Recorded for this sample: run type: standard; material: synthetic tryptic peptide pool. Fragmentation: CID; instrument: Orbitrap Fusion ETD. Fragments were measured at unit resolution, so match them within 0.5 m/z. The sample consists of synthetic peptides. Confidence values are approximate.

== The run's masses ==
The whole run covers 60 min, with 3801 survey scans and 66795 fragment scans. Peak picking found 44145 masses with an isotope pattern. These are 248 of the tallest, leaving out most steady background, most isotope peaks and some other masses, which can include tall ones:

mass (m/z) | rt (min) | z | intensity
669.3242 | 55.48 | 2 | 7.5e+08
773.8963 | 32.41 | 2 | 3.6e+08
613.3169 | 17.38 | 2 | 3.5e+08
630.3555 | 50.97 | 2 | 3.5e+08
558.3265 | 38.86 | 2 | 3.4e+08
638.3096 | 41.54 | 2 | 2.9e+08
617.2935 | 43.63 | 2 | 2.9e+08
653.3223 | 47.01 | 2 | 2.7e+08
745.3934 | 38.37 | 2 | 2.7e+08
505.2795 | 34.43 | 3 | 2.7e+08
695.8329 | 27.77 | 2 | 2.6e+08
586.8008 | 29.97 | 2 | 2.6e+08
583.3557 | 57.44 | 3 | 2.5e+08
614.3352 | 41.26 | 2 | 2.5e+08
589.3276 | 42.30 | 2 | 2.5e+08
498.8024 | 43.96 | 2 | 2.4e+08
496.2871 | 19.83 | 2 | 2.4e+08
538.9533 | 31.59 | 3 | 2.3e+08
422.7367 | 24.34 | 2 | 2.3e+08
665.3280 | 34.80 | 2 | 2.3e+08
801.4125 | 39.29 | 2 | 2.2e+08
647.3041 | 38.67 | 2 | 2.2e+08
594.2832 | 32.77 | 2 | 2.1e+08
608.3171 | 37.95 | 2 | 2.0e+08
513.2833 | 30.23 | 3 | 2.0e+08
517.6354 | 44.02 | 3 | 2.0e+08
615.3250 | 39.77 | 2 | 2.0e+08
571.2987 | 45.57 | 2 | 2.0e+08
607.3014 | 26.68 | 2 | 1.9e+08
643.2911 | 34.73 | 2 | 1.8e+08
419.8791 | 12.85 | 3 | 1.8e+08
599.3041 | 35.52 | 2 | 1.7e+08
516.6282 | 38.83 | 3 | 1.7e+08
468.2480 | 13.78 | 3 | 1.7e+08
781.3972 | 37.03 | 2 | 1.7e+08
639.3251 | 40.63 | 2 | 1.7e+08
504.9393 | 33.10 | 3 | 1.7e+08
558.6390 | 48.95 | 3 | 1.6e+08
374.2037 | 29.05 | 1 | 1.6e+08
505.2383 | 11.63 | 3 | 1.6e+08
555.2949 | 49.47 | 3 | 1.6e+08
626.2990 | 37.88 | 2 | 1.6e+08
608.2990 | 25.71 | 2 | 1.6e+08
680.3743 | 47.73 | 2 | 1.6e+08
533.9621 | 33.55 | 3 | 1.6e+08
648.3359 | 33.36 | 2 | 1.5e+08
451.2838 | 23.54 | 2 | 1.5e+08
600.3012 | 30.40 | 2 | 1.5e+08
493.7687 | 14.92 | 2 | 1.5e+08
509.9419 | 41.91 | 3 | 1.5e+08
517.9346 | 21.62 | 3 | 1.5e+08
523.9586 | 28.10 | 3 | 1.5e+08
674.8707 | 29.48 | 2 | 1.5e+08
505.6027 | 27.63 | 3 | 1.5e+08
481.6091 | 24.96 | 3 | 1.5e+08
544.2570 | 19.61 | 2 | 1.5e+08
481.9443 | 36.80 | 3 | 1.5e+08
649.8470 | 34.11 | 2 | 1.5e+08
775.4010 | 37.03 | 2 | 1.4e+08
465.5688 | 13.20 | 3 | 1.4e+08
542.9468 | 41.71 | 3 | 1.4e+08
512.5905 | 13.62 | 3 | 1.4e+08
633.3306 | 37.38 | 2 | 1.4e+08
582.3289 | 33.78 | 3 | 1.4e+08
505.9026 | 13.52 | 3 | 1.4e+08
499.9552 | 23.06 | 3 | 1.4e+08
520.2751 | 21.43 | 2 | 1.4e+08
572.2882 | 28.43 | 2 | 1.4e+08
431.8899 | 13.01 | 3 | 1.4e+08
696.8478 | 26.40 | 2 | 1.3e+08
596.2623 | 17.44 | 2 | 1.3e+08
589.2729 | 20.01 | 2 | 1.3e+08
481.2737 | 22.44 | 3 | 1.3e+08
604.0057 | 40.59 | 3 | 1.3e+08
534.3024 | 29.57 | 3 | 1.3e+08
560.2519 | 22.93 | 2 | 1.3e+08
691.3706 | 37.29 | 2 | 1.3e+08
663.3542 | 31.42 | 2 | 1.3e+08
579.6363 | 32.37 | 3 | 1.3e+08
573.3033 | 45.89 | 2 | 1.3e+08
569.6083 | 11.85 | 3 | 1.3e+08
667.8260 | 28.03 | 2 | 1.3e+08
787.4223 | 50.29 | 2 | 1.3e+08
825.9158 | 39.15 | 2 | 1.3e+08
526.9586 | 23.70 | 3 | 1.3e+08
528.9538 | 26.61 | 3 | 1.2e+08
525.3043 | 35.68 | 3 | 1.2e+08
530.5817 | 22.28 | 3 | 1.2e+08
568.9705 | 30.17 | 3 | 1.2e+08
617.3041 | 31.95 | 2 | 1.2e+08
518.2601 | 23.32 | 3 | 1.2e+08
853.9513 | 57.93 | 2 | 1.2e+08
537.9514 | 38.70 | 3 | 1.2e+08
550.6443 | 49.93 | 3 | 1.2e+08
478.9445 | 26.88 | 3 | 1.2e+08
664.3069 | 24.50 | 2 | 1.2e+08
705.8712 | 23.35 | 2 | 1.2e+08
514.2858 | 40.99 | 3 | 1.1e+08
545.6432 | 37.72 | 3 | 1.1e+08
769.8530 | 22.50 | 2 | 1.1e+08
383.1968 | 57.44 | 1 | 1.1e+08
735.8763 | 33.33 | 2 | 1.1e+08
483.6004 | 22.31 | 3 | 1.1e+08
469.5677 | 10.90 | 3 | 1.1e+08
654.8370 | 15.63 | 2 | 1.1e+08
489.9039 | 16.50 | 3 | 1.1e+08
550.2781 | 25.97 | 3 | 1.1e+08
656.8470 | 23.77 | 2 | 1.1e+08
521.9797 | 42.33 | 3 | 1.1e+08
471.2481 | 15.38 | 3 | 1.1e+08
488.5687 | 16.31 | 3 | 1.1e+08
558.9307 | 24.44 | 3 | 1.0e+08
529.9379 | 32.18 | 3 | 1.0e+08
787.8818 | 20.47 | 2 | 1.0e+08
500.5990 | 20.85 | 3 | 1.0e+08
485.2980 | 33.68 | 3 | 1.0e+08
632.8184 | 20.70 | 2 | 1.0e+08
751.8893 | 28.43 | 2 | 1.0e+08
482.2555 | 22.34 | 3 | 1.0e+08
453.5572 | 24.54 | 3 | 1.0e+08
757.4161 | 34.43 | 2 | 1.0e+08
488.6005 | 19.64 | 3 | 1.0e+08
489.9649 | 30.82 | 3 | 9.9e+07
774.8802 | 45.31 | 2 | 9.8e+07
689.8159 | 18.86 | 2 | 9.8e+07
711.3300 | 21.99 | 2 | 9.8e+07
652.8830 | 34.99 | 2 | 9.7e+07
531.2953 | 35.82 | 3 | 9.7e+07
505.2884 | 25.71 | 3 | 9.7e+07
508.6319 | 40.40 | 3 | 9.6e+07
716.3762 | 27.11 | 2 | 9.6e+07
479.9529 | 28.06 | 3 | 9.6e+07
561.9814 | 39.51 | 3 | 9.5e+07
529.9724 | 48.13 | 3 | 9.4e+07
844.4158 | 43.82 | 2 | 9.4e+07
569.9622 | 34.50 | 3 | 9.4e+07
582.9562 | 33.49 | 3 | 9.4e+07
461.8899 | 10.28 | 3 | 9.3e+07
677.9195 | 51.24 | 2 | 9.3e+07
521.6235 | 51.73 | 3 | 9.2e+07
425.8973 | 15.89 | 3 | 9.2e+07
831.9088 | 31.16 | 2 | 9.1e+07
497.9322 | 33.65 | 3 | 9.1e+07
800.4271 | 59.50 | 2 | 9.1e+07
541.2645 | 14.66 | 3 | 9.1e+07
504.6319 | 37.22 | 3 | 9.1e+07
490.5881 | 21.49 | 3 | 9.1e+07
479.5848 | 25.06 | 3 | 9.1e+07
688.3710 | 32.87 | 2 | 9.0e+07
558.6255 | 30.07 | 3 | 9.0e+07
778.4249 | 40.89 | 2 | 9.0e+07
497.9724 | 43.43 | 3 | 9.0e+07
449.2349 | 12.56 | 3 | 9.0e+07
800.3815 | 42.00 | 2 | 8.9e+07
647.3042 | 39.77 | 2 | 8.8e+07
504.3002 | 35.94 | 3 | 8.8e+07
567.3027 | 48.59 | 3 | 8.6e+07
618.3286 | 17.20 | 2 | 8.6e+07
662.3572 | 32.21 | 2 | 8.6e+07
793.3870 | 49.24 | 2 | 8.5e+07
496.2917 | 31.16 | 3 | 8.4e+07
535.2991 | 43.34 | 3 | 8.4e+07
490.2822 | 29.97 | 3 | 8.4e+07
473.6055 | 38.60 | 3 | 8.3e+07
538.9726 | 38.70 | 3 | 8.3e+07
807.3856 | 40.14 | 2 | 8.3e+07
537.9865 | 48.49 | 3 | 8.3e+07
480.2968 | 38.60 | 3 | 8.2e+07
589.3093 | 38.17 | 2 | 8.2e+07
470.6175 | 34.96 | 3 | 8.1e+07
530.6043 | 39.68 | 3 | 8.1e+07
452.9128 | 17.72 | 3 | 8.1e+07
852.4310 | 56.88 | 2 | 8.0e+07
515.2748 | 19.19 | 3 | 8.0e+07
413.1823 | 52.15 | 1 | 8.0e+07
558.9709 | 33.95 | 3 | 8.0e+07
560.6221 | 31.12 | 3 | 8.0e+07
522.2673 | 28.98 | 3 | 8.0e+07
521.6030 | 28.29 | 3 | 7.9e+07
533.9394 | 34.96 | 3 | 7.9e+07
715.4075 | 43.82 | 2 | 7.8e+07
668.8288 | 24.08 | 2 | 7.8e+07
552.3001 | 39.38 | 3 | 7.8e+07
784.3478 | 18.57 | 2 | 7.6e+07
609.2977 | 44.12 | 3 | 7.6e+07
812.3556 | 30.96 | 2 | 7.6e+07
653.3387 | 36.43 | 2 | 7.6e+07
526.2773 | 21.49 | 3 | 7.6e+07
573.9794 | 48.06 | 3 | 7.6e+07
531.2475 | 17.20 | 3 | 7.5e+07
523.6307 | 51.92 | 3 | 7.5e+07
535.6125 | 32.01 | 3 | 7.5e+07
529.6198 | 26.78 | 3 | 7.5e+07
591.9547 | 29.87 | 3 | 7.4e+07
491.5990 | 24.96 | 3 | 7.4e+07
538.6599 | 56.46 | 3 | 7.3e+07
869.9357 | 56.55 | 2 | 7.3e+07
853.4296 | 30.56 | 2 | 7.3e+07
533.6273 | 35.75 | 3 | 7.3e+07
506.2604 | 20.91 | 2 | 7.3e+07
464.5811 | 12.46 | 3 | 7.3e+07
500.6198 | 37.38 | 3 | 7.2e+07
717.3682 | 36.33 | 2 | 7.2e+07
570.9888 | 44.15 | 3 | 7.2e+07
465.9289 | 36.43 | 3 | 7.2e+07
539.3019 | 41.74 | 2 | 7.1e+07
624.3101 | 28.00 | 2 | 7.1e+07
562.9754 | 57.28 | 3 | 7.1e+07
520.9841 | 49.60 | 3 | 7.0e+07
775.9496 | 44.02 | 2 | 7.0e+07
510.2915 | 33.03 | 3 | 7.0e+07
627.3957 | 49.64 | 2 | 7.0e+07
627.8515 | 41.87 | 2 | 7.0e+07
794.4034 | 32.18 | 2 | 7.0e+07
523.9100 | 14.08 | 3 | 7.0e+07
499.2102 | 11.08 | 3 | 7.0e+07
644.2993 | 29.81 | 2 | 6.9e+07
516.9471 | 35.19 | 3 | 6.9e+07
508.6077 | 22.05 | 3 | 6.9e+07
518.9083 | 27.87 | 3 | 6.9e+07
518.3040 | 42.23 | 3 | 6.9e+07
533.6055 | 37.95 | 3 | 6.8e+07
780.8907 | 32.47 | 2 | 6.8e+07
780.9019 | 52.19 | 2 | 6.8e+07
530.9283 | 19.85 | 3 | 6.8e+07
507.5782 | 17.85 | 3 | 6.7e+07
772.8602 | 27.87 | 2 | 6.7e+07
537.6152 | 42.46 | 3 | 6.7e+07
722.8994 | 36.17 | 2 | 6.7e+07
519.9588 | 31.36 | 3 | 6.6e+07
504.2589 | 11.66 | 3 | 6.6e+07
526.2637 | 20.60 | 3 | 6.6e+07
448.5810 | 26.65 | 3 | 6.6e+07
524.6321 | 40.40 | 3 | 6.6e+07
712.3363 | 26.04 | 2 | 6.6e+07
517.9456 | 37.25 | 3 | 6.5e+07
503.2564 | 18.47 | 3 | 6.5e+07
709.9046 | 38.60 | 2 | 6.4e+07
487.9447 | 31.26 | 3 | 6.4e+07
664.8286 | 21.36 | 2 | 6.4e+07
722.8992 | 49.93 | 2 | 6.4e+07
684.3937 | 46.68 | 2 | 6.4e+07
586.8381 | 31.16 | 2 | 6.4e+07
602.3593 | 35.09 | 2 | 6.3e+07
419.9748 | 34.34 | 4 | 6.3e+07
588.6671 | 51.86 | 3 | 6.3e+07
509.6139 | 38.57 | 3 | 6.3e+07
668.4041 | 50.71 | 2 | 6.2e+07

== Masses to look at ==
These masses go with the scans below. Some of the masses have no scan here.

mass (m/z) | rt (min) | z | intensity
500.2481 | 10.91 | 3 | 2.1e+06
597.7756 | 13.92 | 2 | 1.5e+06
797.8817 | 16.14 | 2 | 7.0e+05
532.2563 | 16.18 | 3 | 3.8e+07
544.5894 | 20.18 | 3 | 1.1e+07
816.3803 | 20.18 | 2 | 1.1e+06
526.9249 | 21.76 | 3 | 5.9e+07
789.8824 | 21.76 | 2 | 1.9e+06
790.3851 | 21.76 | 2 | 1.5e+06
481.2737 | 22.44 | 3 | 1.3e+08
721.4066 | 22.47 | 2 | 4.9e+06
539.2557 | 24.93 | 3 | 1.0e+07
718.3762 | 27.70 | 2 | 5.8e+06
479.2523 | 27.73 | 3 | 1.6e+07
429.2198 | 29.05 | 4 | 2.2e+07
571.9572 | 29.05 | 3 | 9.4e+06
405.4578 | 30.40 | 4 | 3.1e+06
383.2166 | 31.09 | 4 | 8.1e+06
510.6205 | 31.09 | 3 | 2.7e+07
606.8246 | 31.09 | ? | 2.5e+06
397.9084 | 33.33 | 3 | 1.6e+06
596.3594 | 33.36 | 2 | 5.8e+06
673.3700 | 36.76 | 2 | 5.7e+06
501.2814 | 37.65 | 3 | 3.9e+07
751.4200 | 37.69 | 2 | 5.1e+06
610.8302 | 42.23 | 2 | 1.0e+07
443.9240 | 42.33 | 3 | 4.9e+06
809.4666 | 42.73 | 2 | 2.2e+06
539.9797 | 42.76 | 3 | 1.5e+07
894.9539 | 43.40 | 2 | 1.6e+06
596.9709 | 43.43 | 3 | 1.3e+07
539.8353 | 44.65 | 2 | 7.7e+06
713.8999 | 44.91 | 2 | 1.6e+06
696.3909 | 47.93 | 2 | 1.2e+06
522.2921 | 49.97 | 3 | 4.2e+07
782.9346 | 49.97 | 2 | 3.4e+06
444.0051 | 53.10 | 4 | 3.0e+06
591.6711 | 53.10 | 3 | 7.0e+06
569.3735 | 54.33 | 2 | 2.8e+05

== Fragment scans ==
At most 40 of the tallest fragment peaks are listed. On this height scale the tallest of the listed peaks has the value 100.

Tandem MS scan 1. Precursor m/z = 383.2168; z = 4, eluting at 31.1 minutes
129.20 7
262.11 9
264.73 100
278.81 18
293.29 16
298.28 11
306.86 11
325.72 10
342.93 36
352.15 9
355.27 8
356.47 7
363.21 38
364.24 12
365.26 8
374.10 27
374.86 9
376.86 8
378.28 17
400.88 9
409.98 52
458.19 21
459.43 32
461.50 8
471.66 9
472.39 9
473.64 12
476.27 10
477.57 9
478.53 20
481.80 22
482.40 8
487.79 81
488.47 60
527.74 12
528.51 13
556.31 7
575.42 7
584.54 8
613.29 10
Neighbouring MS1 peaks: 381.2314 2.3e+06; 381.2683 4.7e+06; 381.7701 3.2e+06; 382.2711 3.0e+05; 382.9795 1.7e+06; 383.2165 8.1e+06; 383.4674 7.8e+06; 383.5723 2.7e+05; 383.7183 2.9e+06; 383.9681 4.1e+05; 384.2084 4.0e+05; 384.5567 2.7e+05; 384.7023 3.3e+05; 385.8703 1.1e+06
ID: SAHFLGVDKVITSR [0.99]
Peak labels:
y2	262.11
b5^2+	278.81
y9^3+	325.72
y3	363.21
y3 M+1	364.24
y7^2+	409.98
y12^3+ or y4-H2O	458.19
y8^2+	459.43
y4	476.27
b9^2+	478.53
y13^3+	481.80
y9^2+	487.79
b10^2+	527.74
b5	556.31
y5	575.42
b11^2+	584.54
b6	613.29

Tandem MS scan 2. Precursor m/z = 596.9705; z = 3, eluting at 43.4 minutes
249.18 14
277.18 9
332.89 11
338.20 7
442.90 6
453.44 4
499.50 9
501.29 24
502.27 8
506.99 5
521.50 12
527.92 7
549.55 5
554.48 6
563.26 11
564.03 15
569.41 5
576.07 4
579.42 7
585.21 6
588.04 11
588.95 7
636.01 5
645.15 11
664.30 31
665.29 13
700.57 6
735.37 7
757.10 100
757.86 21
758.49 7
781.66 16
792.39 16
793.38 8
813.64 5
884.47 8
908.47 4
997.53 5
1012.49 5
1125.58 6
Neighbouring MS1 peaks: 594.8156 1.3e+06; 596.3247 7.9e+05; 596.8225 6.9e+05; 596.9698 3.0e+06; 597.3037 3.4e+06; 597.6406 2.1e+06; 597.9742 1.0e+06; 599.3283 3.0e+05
ID: YIIEHIDLGAYYYR [0.99]
Peak labels:
a2	249.18
b2	277.18
y4^2+	332.89
y2	338.20
b7^2+	442.90
y7^2+	453.44
b8^2+	499.50
y3	501.29
y3 M+1	502.27
b9^2+	527.92
b10-H2O^2+	554.48
b10^2+	563.26
b11^2+	645.15
y4	664.30
y4 M+1	665.29
y11^2+	700.57
y5	735.37
y12^2+	757.10
y6	792.39
y6 M+1	793.38
y13^2+	813.64
b7	884.47
b8	997.53
b10	1125.58

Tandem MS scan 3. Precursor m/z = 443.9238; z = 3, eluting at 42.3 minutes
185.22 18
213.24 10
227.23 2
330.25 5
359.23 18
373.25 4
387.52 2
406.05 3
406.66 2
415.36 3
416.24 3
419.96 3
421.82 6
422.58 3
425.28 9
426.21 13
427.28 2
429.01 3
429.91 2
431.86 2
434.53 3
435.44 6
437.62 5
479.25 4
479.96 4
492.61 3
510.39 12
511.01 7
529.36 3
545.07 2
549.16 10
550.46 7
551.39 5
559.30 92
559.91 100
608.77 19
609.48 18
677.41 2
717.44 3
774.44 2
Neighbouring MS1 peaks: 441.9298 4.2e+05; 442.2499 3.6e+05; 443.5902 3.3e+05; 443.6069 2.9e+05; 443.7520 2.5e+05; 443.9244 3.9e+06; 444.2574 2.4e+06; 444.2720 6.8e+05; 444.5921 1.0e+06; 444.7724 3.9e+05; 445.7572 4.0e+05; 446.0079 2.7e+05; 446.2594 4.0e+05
ID: LVC[+57.0215]DVVDRILK [0.99]
Peak labels:
a2	185.22
b2	213.24
y7^2+	421.82
y4	529.36
y9^2+	559.30
y10^2+	608.77

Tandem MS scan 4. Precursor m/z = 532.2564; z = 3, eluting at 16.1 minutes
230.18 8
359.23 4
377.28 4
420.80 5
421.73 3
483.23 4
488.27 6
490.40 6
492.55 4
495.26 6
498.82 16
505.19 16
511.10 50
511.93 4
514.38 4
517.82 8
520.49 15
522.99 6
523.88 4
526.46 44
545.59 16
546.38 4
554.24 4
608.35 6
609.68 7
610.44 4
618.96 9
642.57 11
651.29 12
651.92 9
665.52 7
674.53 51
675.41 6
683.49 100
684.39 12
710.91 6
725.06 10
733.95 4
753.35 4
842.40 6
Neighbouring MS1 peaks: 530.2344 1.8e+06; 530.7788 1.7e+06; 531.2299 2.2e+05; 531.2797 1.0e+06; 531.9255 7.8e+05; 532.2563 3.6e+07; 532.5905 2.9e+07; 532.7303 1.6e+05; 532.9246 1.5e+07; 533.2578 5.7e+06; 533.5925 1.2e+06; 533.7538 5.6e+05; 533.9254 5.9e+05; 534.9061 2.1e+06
ID: TKEEQHSM[+15.9949]LGSGFK [0.99]
Peak labels:
b2	230.18
b3	359.23
b6^2+	377.28
b7^2+	420.80
b4	488.27
y9^2+	490.40
y5	495.26
y13^3+	498.82
precursor-H2O^3+	526.46
y10^2+	554.24
y6	608.35
y11^2+	618.96
b12-H2O^2+	642.57
b12^2+	651.29
y12-H2O^2+	674.53
y12^2+	683.49
b13^2+	725.06
b6	753.35
y8	842.40

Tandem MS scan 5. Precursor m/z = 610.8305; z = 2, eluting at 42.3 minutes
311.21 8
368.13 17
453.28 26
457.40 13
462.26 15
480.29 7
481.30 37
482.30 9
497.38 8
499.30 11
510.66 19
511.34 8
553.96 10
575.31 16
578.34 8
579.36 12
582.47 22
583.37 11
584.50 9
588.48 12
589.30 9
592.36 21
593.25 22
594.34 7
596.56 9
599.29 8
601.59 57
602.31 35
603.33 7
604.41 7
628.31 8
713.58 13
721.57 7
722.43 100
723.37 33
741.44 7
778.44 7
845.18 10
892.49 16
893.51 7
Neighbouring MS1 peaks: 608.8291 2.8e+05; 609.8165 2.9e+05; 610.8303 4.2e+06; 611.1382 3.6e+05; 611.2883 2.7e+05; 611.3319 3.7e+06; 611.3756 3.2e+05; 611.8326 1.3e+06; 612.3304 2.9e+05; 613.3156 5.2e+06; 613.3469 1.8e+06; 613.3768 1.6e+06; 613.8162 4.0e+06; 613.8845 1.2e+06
ID: EAQGIFIDLSK [0.99]
Peak labels:
b3-H2O	311.21
b4-H2O	368.13
y4	462.26
b5-H2O	481.30
b5-H2O M+1	482.30
b5	499.30
y5	575.31
precursor-H2O^2+	601.59
b6-H2O	628.31
y6	722.43
y6 M+1	723.37
b7-H2O	741.44
y8	892.49
y8 M+1	893.51

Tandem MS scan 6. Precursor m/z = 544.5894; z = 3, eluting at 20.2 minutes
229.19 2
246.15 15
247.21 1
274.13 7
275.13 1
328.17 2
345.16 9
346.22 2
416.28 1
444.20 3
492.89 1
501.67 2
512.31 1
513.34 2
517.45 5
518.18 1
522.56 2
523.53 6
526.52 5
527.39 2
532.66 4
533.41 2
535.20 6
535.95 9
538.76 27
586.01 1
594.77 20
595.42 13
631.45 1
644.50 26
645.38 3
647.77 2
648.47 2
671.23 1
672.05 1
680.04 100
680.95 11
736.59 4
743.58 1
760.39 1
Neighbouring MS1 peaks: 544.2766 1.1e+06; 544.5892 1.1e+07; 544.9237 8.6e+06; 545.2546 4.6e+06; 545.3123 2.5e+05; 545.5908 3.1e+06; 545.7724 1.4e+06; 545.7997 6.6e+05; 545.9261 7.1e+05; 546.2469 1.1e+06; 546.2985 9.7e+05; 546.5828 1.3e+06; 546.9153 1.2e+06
ID: C[+57.0215]LAVGM[+15.9949]SHNEELQK [0.99]
Peak labels:
a2	246.15
b2	274.13
b3	345.16
b4	444.20
y4	517.45
precursor-H2O^3+	538.76
y10^2+	594.77
y11^2+	644.50
b6	648.47
y12^2+	680.04
y13^2+	736.59

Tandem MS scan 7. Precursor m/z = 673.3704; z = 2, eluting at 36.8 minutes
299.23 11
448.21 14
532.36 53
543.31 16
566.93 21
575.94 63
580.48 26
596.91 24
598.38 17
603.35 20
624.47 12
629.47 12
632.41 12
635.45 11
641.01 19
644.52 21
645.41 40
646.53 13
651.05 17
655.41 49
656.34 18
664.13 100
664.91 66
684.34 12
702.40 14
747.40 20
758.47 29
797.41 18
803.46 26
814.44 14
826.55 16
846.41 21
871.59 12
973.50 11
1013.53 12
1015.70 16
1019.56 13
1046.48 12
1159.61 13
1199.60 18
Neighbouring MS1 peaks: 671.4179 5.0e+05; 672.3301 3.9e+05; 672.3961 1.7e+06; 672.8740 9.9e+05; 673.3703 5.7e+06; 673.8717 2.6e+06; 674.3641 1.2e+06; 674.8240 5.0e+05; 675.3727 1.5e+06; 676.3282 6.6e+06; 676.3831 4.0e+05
ID: SNEGSLLISQGLK [0.99]
Peak labels:
y3-H2O	299.23
y5	532.36
y6	645.41
y6 M+1	646.53
precursor-H2O^2+	664.13
b7-NH3	684.34
y7	758.47
b8-NH3	797.41
b8	814.44
y8	871.59
y10	1015.70
b12	1199.60

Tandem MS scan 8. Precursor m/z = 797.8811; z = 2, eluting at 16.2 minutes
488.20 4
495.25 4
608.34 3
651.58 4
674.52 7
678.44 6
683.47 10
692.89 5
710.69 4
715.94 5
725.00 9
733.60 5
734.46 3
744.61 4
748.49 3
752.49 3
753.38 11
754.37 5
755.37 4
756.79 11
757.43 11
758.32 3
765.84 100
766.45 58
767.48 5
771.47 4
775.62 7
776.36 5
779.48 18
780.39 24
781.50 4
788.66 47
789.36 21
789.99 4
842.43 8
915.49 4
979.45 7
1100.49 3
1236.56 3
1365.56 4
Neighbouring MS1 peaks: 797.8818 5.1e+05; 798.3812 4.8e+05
Same neutral mass as scan 4, at another charge and at about the same time. The peaks in common include that scan's b4, b6, b13^2+, y5, y6, y8 and y12^2+.
ID: TKEEQHSM[+15.9949]LGSGFK [0.99]
Peak labels:
b4	488.20
y5	495.25
y6	608.34
y12^2+	683.47
b13^2+	725.00
b6	753.38
b6 M+1	754.37
precursor-H2O^2+	788.66
y8	842.43
y9	979.45
b9	1100.49
y11	1236.56
y12	1365.56

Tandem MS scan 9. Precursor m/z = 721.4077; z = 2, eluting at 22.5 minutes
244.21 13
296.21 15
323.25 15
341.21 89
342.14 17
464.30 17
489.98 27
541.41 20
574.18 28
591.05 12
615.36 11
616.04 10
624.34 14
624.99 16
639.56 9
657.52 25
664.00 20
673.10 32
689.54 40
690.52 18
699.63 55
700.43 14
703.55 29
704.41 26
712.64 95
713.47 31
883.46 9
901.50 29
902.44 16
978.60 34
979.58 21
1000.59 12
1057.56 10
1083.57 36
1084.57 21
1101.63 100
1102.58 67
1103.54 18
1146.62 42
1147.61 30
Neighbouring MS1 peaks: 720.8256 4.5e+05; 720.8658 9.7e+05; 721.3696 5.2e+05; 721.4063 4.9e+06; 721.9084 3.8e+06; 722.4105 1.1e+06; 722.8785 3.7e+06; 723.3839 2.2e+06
ID: PPTPAPPKDVTPPK [0.99]
Peak labels:
y2	244.21
b3	296.21
y3-H2O	323.25
y3	341.21
b5	464.30
y9^2+	489.98
y5	541.41
y12-H2O^2+	615.36
y12^2+	624.34
y13-H2O^2+	664.00
y13^2+	673.10
precursor-H2O^2+	712.64
b9-H2O	883.46
b9	901.50
b9 M+1	902.44
y9	978.60
y9 M+1	979.58
b10	1000.59
b11-H2O	1083.57
b11	1101.63
b11 M+1	1102.58
y11	1146.62
y11 M+1	1147.61

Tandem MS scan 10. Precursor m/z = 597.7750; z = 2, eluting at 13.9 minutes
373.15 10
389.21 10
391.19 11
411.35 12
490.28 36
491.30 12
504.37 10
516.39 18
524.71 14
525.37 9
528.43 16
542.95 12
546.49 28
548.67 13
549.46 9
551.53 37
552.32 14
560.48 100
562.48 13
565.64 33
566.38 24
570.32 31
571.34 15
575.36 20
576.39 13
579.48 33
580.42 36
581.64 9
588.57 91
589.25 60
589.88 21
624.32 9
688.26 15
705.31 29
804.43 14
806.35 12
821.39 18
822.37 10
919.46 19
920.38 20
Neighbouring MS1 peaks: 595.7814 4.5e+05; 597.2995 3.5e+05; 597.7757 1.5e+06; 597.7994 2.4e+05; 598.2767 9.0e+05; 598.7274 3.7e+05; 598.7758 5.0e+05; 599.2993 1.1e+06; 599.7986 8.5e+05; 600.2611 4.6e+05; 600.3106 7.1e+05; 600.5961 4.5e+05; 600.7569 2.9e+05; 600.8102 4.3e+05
ID: M[+15.9949]GADSNITNKAG [0.99]
Peak labels:
b4-H2O	373.15
y4	389.21
b4	391.19
y5	490.28
y5 M+1	491.30
b11^2+	560.48
precursor-H2O^2+	588.57
b7-NH3	688.26
b7	705.31
y8	804.43
b8	806.35
y9	919.46
b9	920.38

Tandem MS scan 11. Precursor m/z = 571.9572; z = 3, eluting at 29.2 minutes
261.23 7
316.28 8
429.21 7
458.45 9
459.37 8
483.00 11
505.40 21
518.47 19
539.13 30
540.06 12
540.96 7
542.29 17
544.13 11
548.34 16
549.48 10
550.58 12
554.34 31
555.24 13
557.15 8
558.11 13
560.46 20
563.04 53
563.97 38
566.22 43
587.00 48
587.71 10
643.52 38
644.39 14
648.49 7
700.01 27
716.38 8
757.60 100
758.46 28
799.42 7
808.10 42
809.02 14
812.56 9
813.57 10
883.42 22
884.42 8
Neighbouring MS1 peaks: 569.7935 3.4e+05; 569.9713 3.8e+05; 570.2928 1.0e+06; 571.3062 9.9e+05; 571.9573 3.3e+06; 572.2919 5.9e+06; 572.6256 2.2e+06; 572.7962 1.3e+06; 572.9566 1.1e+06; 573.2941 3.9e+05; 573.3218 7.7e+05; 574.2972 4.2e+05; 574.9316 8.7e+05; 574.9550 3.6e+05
ID: VTDLIHRESDEFPR [0.99]
Peak labels:
b3	316.28
b4	429.21
b8^2+	483.00
y12^3+	505.40
y8^2+	518.47
y13^3+	539.13
b5	542.29
y4	548.34
precursor-H2O^3+	566.22
y9^2+	587.00
y10^2+	643.52
b11^2+	648.49
y11^2+	700.01
y12^2+	757.60
y13^2+	808.10

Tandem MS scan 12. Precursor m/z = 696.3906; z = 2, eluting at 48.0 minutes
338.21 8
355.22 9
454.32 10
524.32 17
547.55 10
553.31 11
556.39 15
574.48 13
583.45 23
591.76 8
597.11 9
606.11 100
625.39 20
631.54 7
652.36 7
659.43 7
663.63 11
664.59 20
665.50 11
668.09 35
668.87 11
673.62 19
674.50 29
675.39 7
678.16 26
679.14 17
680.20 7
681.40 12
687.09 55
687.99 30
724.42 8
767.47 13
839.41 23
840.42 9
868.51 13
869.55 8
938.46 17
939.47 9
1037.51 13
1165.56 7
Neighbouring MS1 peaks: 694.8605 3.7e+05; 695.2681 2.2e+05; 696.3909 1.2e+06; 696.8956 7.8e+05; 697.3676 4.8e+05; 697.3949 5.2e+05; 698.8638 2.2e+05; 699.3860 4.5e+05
ID: LIQVVDVTWRY [0.99]
Peak labels:
b3	355.22
b4	454.32
y3	524.32
b5	553.31
y9-H2O^2+	574.48
y9^2+	583.45
b10^2+	606.11
y4	625.39
precursor-H2O^2+	687.09
y5	724.42
b7	767.47
y6	839.41
y6 M+1	840.42
b8	868.51
b8 M+1	869.55
y7	938.46
y7 M+1	939.47
y8	1037.51
y9	1165.56

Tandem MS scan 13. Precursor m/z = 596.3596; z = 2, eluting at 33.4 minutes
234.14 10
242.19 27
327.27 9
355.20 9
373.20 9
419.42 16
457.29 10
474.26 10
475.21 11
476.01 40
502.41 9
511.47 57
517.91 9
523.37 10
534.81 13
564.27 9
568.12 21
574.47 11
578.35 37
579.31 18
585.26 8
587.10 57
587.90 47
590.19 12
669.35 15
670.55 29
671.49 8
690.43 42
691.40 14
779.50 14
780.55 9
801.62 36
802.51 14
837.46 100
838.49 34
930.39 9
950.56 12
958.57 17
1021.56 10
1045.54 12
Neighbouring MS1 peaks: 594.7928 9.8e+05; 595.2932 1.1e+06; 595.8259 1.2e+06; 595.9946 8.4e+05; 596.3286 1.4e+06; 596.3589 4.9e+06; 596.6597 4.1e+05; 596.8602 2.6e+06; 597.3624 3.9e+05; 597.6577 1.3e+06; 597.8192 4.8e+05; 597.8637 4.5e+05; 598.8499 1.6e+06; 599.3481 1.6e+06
ID: GLAIFSKQISK [0.99]
Peak labels:
y2	234.14
b3	242.19
a4	327.27
b4	355.20
y7^2+	419.42
y4-H2O	457.29
a5	474.26
y4	475.21
y8^2+	476.01
b5 or y9-H2O^2+	502.41
y9^2+	511.47
b10^2+	523.37
y10^2+	568.12
precursor-H2O^2+	587.10
y6	690.43
y6 M+1	691.40
y7	837.46
y7 M+1	838.49
y8	950.56
b9	958.57
y9	1021.56
b10	1045.54

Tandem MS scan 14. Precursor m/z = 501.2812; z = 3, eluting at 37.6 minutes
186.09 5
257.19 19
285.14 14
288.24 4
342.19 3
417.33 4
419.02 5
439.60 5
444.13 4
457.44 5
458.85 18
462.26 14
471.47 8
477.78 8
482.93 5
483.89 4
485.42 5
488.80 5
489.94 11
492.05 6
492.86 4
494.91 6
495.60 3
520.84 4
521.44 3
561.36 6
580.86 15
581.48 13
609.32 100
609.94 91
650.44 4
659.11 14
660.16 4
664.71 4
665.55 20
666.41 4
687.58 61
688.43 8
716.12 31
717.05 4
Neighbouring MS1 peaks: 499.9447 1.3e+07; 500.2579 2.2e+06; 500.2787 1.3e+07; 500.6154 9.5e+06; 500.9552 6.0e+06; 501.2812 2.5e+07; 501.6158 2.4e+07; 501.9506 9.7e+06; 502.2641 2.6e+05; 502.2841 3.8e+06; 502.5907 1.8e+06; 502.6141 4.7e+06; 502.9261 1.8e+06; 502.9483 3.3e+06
ID: AGGVGPVQKFVTWR [0.99]
Peak labels:
b3	186.09
a4	257.19
b4	285.14
b5	342.19
y12^3+	458.85
y3	462.26
b10^2+	471.47
y13^3+	477.78
y7^2+	482.93
b11^2+	520.84
y4	561.36
y9^2+	580.86
y10^2+	609.32
y11^2+	659.11
y12^2+	687.58
y13^2+	716.12

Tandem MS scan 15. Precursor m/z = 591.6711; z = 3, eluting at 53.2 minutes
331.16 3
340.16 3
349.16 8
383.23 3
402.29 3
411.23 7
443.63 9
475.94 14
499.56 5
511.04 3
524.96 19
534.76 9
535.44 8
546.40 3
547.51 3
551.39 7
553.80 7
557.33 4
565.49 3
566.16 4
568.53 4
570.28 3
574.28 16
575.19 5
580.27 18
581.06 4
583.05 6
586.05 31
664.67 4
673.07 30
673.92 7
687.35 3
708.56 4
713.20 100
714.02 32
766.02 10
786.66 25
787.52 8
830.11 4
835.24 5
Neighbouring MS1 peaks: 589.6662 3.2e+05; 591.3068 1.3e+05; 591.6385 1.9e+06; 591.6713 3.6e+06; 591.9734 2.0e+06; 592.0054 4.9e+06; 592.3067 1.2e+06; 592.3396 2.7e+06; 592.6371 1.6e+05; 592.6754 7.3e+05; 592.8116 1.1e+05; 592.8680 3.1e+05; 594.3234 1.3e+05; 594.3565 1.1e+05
ID: NSFPHLLYRLLFPR [0.90]
Peak labels:
b3-H2O	331.16
b3	349.16
y10^3+	443.63
y11^3+	475.94
y12^3+	524.96
precursor-H2O^3+	586.05
y11^2+	713.20
y12^2+	786.66
y13^2+	830.11

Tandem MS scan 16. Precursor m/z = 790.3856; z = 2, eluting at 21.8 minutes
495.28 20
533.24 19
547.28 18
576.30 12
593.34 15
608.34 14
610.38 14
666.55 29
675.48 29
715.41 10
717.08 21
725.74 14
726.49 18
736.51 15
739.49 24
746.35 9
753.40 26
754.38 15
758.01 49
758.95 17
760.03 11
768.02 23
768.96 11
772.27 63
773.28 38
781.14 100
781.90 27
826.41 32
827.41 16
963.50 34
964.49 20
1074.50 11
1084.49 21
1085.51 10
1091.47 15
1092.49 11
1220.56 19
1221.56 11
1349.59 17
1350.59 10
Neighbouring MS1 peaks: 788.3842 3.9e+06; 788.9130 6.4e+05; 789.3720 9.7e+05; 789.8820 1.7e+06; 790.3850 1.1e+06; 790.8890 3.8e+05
ID: TKEEQHSMLGSGFK with an M+1 precursor [0.99]
Peak labels:
y5	495.28
y6	608.34
y12^2+	675.48
b13^2+	717.08
y7 or y13^2+	739.49
b6	753.40
b6 M+1	754.38
precursor-H2O^2+	781.14
y8	826.41
y8 M+1	827.41
y9	963.50
y9 M+1	964.49
y10-NH3	1074.50
b9	1084.49
b9 M+1	1085.51
y10	1091.47
y10 M+1	1092.49
y11	1220.56
y11 M+1	1221.56
y12	1349.59
y12 M+1	1350.59

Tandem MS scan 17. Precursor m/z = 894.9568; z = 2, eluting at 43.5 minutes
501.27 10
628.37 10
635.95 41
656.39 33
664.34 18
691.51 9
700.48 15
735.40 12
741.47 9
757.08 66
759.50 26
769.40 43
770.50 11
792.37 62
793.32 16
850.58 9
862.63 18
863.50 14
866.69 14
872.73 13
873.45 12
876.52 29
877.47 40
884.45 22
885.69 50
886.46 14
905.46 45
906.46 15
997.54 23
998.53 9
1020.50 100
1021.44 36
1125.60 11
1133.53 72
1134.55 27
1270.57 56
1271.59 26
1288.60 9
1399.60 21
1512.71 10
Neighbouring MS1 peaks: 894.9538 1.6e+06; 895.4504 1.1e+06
Same neutral mass as scan 2, in a different charge state and at about the same time. Recurring here: that scan's b7, b8, b10, y4, y5, y6, y11^2+ and y12^2+.
ID: YIIEHIDLGAYYYR [0.99]
Peak labels:
y3 or b4-H2O	501.27
a5	628.37
y10^2+	635.95
b5	656.39
y4	664.34
y11-H2O^2+	691.51
y11^2+	700.48
y5	735.40
a6	741.47
y12^2+	757.08
b6	769.40
b6 M+1	770.50
y6	792.37
y6 M+1	793.32
b7	884.45
precursor-H2O^2+	885.69
y7	905.46
y7 M+1	906.46
b8	997.54
b8 M+1	998.53
y8	1020.50
y8 M+1	1021.44
b10	1125.60
y9	1133.53
y9 M+1	1134.55
y10	1270.57
y10 M+1	1271.59
b11	1288.60
y11	1399.60
y12	1512.71

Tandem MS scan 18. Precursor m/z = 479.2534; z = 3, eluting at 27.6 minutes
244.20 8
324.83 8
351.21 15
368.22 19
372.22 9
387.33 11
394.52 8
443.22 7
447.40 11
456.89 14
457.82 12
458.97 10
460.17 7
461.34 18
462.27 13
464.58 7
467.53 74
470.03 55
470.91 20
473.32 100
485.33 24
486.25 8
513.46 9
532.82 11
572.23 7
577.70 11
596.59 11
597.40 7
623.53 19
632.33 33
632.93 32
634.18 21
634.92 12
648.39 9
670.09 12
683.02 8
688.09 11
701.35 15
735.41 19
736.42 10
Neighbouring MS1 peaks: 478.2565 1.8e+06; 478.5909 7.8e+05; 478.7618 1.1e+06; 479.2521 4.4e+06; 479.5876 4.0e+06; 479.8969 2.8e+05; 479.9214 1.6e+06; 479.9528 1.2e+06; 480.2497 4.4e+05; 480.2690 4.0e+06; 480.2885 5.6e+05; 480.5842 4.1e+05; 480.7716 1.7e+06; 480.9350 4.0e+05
ID: ATGKDVESYLQPK [0.99]
Peak labels:
y2	244.20
y5^2+	324.83
b7^2+	351.21
y6^2+	368.22
y3	372.22
b8^2+	394.52
b9-H2O^2+ or y4-H2O	467.53
y4	485.33
y4 M+1	486.25
b10^2+	532.82
b6	572.23
y11^2+	632.33
y5	648.39
y12^2+	683.02
b7	701.35
y6	735.41
y6 M+1	736.42

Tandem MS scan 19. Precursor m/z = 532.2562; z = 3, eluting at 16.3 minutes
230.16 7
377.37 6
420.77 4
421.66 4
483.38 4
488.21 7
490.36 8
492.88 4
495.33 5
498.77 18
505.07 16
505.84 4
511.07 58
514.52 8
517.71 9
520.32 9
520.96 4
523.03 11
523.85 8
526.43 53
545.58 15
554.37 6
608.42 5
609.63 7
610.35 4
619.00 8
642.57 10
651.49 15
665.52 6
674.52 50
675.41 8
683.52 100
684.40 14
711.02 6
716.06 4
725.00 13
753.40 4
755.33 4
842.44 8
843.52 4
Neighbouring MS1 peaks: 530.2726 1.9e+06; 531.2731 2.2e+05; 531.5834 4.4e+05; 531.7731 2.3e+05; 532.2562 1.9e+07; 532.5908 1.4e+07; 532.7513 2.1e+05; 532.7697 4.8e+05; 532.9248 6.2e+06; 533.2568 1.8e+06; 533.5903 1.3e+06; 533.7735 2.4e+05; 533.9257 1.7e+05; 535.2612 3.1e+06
Same precursor as scan 4 and at about the same time. Shared peaks include that scan's y5, y6, y8, y9^2+, y10^2+, y11^2+, y12^2+ and y13^3+.
ID: TKEEQHSM[+15.9949]LGSGFK [0.99]
Peak labels:
b2	230.16
b6^2+	377.37
b7^2+	420.77
b4	488.21
y9^2+	490.36
y5	495.33
y13^3+	498.77
precursor-H2O^3+	526.43
y10-H2O^2+ or y10-NH3^2+	545.58
y10^2+	554.37
y6	608.42
y11^2+	619.00
b12-H2O^2+	642.57
b12^2+	651.49
y12-H2O^2+	674.52
y12^2+	683.52
b13^2+	725.00
b6	753.40
y7	755.33
y8	842.44
y8 M+1	843.52

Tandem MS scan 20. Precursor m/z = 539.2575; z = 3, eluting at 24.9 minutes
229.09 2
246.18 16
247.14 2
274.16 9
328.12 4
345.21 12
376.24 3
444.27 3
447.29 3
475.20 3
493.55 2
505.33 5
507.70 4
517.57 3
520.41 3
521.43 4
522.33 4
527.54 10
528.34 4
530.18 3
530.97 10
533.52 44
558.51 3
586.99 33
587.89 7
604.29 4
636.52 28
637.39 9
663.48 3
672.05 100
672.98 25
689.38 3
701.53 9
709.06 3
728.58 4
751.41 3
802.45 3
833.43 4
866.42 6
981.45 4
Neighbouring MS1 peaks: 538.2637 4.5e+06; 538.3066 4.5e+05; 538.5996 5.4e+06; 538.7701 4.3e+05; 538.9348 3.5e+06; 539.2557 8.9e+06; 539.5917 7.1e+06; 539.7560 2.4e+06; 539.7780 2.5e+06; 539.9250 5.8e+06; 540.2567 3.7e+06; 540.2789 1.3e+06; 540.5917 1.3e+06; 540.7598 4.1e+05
Against scan 6, the neutral mass is about 16.00 Da lighter. The peaks in common include that scan's b2, b3 and b4. Shifted by that mass, divided by the ion's charge: scan 6's y10^2+ to 586.99, y11^2+ to 636.52, y12^2+ to 672.05, y13^2+ to 728.58.
ID: C[+57.0215]LAVGMSHNEELQK [0.90]
Peak labels:
a2	246.18
b2	274.16
b3	345.21
b4	444.27
precursor-H2O^3+	533.52
y9^2+	558.51
y10^2+	586.99
y11^2+	636.52
y12^2+	672.05
y13^2+	728.58

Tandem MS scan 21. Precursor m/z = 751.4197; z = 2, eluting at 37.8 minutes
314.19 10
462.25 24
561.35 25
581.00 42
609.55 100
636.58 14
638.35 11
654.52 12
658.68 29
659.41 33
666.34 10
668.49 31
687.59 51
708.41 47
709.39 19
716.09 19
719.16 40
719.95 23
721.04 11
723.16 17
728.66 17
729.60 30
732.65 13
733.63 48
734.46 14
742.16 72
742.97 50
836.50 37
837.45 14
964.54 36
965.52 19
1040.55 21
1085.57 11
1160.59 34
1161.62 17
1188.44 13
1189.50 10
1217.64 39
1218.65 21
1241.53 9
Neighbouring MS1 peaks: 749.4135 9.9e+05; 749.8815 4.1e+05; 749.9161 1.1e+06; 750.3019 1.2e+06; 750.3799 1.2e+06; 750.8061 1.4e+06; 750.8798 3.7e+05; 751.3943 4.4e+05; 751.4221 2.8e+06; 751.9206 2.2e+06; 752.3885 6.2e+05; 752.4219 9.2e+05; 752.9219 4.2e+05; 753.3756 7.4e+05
Same neutral mass as scan 14, in a different charge state and at about the same time. The peaks in common include scan 14's y3, y4, y9^2+, y10^2+, y12^2+ and y13^2+.
ID: AGGVGPVQKFVTWR [0.99]
Peak labels:
a5	314.19
y3	462.25
y4	561.35
y9^2+	581.00
y10^2+	609.55
a8	638.35
b8	666.34
y12^2+	687.59
y5	708.41
y5 M+1	709.39
y13^2+	716.09
precursor-H2O^2+	742.16
y6	836.50
y6 M+1	837.45
y7	964.54
y7 M+1	965.52
b11	1040.55
y9	1160.59
y9 M+1	1161.62
y10	1217.64
y10 M+1	1218.65

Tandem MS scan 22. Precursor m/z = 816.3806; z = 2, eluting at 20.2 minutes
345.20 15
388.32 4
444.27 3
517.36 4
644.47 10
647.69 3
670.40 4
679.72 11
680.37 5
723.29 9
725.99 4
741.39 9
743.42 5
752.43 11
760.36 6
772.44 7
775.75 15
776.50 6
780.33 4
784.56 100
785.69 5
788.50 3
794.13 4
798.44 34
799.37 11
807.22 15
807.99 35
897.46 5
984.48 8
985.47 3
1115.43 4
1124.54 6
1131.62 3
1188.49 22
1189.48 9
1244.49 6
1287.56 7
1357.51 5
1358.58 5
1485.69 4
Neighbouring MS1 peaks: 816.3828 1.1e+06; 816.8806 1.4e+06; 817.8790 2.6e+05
The same neutral mass as scan 6, at another charge and at about the same time. The peaks in common include that scan's b3, b4, y4 and y11^2+.
ID: C[+57.0215]LAVGM[+15.9949]SHNEELQK [0.99]
Peak labels:
b3	345.20
y3	388.32
b4	444.27
y4	517.36
y11^2+	644.47
y12^2+ or b12^2+	679.72
y6	760.36
precursor-H2O^2+	807.22
y7	897.46
y8	984.48
y8 M+1	985.47
b10	1115.43
y9	1131.62
y10	1188.49
y10 M+1	1189.48
b11	1244.49
y11	1287.56
b12	1357.51
y12	1358.58
b13	1485.69

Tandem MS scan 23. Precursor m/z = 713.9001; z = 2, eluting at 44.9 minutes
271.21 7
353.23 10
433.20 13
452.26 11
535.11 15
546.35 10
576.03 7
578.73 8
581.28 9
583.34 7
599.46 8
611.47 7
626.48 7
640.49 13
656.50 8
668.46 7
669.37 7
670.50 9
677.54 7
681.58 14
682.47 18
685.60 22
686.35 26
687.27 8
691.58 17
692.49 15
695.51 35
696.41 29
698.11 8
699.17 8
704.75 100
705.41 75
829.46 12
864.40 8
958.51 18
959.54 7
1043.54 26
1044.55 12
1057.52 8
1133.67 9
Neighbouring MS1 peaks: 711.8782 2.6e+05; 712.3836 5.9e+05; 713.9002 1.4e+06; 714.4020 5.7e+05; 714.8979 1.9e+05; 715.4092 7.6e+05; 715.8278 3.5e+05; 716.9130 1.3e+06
ID: QQLVELGLLREE [0.99]
Peak labels:
b3-NH3	353.23
y3	433.20
b4-NH3	452.26
y4	546.35
b10^2+	576.03
b5-NH3	581.28
b11^2+	640.49
precursor-H2O^2+	704.75
y7	829.46
b8-NH3	864.40
y8	958.51
y8 M+1	959.54
y9	1057.52
b10-NH3	1133.67

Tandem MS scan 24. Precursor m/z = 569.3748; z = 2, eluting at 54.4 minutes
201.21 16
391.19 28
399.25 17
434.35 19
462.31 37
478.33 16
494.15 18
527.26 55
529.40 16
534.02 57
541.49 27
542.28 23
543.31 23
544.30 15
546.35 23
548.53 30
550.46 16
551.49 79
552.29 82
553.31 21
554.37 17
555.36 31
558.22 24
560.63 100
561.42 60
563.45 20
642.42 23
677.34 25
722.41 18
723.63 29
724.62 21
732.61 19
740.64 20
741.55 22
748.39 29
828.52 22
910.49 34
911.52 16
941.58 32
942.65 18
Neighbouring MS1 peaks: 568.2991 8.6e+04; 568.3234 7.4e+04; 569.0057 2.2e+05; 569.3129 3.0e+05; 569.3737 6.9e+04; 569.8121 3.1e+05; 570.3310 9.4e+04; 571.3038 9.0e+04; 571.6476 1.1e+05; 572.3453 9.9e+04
ID: none found

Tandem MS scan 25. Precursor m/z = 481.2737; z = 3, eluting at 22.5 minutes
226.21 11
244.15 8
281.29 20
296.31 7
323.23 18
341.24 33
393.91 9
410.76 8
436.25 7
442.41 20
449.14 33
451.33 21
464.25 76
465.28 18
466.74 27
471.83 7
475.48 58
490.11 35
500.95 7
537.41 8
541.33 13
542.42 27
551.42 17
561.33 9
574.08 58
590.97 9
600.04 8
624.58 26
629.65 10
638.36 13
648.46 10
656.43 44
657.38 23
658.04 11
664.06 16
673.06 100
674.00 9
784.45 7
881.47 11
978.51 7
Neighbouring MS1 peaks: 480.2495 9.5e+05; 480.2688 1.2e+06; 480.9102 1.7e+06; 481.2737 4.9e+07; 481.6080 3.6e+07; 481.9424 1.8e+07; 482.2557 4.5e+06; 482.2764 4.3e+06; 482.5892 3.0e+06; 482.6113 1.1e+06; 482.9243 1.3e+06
Same neutral mass as scan 9, at another charge and at about the same time. The peaks in common include that scan's b5, y2, y3, y5, y9, y9^2+, y12^2+ and y13^2+.
ID: PPTPAPPKDVTPPK [0.99]
Peak labels:
y2-H2O	226.21
y2	244.15
b6^2+	281.29
b3	296.31
y3-H2O	323.23
y3	341.24
b8^2+	393.91
a5	436.25
y4 or b9-H2O^2+	442.41
y13^3+	449.14
b9^2+	451.33
b5	464.25
b5 M+1	465.28
precursor-H2O^3+	475.48
y9^2+	490.11
b10^2+	500.95
y5	541.33
b11-H2O^2+	542.42
b11^2+	551.42
b6	561.33
y11^2+	574.08
b12-H2O^2+	590.97
b12^2+	600.04
y12^2+	624.58
y6-H2O	638.36
b13^2+	648.46
y6	656.43
y6 M+1	657.38
y13-H2O^2+	664.06
y13^2+	673.06
y7	784.45
y8	881.47
y9	978.51

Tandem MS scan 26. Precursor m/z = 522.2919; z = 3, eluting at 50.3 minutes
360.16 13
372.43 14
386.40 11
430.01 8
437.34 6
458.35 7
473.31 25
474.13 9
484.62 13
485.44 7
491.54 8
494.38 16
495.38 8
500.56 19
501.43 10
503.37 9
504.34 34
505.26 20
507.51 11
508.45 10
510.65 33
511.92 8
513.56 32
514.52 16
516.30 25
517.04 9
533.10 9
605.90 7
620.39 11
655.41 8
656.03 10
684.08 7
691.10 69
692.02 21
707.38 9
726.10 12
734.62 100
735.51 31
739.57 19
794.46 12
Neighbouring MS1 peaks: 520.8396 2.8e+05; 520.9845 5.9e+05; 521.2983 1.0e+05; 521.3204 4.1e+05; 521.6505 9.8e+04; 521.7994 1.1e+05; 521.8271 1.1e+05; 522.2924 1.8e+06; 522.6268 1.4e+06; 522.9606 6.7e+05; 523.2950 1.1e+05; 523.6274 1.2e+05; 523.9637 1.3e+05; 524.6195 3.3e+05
ID: PSAVRFLSSFLQGR [0.99]
Peak labels:
y3	360.16
b7^2+	386.40
b8^2+	430.01
y11^3+	437.34
y4	473.31
y4 M+1	474.13
b5-NH3	494.38
y10^2+	605.90
y5	620.39
y11^2+	655.41
y12^2+	691.10
y6	707.38
y13^2+	734.62
y7	794.46

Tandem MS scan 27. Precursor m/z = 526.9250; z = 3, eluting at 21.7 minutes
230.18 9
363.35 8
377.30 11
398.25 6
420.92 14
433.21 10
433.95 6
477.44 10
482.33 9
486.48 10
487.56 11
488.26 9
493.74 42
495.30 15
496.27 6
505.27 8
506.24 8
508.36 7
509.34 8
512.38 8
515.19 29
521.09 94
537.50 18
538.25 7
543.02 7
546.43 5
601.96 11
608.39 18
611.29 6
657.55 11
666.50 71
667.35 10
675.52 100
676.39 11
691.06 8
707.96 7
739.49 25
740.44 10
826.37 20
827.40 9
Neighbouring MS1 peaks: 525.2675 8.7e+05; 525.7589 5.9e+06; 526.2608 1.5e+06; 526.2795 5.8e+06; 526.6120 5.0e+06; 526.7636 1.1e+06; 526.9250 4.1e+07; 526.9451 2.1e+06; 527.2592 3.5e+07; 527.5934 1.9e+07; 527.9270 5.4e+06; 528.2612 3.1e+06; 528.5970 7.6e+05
Compared with scan 19, this peptide measures about 15.99 Da lighter. The peaks in common include scan 19's b2, b4, b6^2+, b7^2+, y5 and y6. Shifted by that mass, divided by the ion's charge: scan 19's y8 to 826.37, y9^2+ to 482.33, y10^2+ to 546.43, y12^2+ to 675.52, y13^3+ to 493.74.
ID: TKEEQHSMLGSGFK [0.99]
Peak labels:
b2	230.18
b6^2+	377.30
b7^2+	420.92
b8-H2O^2+	477.44
y9^2+	482.33
b8^2+	486.48
b4	488.26
y13^3+	493.74
y5	495.30
y5 M+1	496.27
precursor-H2O^3+	521.09
b9^2+	543.02
y10^2+	546.43
y11-H2O^2+	601.96
y6	608.39
y12-H2O^2+	666.50
y12^2+	675.52
b13-H2O^2+	707.96
y7 or y13^2+	739.49
y8	826.37
y8 M+1	827.40

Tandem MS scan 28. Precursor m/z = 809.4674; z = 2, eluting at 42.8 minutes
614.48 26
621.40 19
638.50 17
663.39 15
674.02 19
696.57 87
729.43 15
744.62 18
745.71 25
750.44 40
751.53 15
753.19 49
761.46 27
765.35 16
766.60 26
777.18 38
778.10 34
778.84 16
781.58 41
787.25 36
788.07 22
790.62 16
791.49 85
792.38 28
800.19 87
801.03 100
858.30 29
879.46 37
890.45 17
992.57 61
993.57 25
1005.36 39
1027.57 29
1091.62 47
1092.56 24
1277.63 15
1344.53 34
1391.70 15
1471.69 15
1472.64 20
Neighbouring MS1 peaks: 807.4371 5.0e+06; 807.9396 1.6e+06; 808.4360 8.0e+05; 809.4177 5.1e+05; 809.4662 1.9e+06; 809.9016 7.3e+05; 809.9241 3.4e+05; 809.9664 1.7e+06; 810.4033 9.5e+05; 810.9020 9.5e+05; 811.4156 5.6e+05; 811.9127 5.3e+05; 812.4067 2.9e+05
ID: ILNGEVLESFQKLK [0.99]
Peak labels:
y5	663.39
y12^2+	696.57
y6	750.44
y6 M+1	751.53
y13^2+	753.19
precursor-H2O^2+	800.19
y7	879.46
y8	992.57
y8 M+1	993.57
y9	1091.62
y9 M+1	1092.56
y11	1277.63
y12	1391.70
b13	1471.69

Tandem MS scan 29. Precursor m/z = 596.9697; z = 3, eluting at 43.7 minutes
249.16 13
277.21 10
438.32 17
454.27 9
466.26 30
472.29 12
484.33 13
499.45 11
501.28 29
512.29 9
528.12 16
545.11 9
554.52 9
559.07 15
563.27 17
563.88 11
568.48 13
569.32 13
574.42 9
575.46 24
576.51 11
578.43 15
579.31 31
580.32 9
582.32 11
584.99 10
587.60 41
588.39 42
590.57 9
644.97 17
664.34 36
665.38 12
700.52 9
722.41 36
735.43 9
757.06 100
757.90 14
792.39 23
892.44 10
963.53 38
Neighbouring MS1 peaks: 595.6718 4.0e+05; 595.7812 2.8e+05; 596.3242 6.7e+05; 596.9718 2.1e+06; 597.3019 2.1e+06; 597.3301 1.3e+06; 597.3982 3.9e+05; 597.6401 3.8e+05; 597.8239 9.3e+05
Same precursor as scan 2 and at about the same time. Recurring here: scan 2's b10^2+, b11^2+, y3, y4, y5, y6, y11^2+ and y12^2+.
ID: YIIEHIDLGAYYYR [0.90]
Peak labels:
a2	249.16
b2	277.21
y3-NH3	484.33
b8^2+	499.45
y3	501.28
b9^2+	528.12
b10-H2O^2+	554.52
b10^2+	563.27
b11^2+	644.97
y4	664.34
y4 M+1	665.38
y11^2+	700.52
y5	735.43
y12^2+	757.06
y6	792.39

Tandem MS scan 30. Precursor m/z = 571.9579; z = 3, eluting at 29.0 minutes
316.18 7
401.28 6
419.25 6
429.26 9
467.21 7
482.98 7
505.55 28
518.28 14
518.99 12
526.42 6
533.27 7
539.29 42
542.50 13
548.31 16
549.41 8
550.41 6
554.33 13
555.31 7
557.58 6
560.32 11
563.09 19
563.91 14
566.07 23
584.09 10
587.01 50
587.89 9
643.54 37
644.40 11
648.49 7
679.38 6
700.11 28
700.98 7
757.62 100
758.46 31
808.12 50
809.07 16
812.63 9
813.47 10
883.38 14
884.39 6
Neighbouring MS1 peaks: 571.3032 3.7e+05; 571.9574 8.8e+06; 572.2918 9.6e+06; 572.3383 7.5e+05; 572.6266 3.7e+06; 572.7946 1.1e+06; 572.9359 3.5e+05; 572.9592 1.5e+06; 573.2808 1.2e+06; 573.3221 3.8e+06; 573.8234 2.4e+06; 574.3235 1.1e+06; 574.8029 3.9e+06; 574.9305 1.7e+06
Same precursor as scan 11 and at about the same time. The peaks in common include that scan's y8^2+, y9^2+, y10^2+, y11^2+, y12^2+, y12^3+, y13^2+ and y13^3+.
ID: VTDLIHRESDEFPR [0.99]
Peak labels:
b3	316.18
y3	419.25
b4	429.26
y11^3+	467.21
b8^2+	482.98
y12^3+	505.55
y8^2+	518.28
b9^2+	526.42
y13^3+	539.29
b5	542.50
y4	548.31
precursor-H2O^3+	566.07
b10^2+	584.09
y9^2+	587.01
y10^2+	643.54
b11^2+	648.49
b6	679.38
y11^2+	700.11
y12^2+	757.62
y13^2+	808.12

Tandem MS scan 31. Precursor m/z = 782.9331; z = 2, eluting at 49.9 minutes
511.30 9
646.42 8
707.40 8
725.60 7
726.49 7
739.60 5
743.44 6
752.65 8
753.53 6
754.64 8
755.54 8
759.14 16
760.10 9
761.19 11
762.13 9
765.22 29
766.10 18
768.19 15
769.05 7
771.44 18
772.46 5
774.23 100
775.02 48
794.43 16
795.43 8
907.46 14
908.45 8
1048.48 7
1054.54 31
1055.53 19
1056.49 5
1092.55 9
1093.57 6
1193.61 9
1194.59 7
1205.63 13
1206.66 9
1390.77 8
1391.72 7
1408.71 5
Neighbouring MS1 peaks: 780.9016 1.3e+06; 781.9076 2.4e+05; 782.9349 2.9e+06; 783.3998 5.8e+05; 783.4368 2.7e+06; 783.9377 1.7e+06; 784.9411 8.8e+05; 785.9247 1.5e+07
ID: PSAVRFLSSFLQGR [0.99]
Peak labels:
b5	511.30
y11-H2O^2+	646.42
y6	707.40
a7	743.44
b7	771.44
b7 M+1	772.46
precursor-H2O^2+	774.23
y7	794.43
y7 M+1	795.43
y8	907.46
y8 M+1	908.45
y9	1054.54
y9 M+1	1055.53
b10	1092.55
b10 M+1	1093.57
y10-NH3	1193.61
y10-NH3 M+1	1194.59
b11	1205.63
b11 M+1	1206.66
b13	1390.77
b13 M+1	1391.72

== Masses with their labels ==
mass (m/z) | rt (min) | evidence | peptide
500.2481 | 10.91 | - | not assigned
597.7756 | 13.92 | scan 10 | M[+15.9949]GADSNITNKAG
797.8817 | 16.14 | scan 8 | TKEEQHSM[+15.9949]LGSGFK
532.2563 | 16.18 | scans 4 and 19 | TKEEQHSM[+15.9949]LGSGFK
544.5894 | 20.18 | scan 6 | C[+57.0215]LAVGM[+15.9949]SHNEELQK
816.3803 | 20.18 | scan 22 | C[+57.0215]LAVGM[+15.9949]SHNEELQK
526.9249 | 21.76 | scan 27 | TKEEQHSMLGSGFK
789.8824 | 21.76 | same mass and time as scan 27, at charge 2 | TKEEQHSMLGSGFK
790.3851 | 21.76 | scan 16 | TKEEQHSMLGSGFK with an M+1 precursor
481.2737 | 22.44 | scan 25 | PPTPAPPKDVTPPK
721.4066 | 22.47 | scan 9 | PPTPAPPKDVTPPK
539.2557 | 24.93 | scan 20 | C[+57.0215]LAVGMSHNEELQK
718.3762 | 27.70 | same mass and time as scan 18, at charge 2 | ATGKDVESYLQPK
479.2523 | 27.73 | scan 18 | ATGKDVESYLQPK
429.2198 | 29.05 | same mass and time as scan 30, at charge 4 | VTDLIHRESDEFPR
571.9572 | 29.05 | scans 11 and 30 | VTDLIHRESDEFPR
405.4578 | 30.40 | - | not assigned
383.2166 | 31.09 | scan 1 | SAHFLGVDKVITSR
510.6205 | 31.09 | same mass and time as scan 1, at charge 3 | SAHFLGVDKVITSR
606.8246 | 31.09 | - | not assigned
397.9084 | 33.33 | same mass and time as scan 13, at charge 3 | GLAIFSKQISK
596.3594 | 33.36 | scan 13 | GLAIFSKQISK
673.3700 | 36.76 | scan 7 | SNEGSLLISQGLK
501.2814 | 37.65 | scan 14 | AGGVGPVQKFVTWR
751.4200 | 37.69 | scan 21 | AGGVGPVQKFVTWR
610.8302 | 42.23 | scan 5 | EAQGIFIDLSK
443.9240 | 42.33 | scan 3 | LVC[+57.0215]DVVDRILK
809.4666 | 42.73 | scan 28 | ILNGEVLESFQKLK
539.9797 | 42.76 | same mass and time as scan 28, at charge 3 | ILNGEVLESFQKLK
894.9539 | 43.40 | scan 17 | YIIEHIDLGAYYYR
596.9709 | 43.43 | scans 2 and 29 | YIIEHIDLGAYYYR
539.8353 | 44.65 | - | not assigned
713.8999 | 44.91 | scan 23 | QQLVELGLLREE
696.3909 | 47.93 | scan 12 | LIQVVDVTWRY
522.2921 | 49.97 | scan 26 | PSAVRFLSSFLQGR
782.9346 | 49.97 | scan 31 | PSAVRFLSSFLQGR
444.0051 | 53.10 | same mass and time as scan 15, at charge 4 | NSFPHLLYRLLFPR
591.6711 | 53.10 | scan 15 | NSFPHLLYRLLFPR
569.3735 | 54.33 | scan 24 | not assigned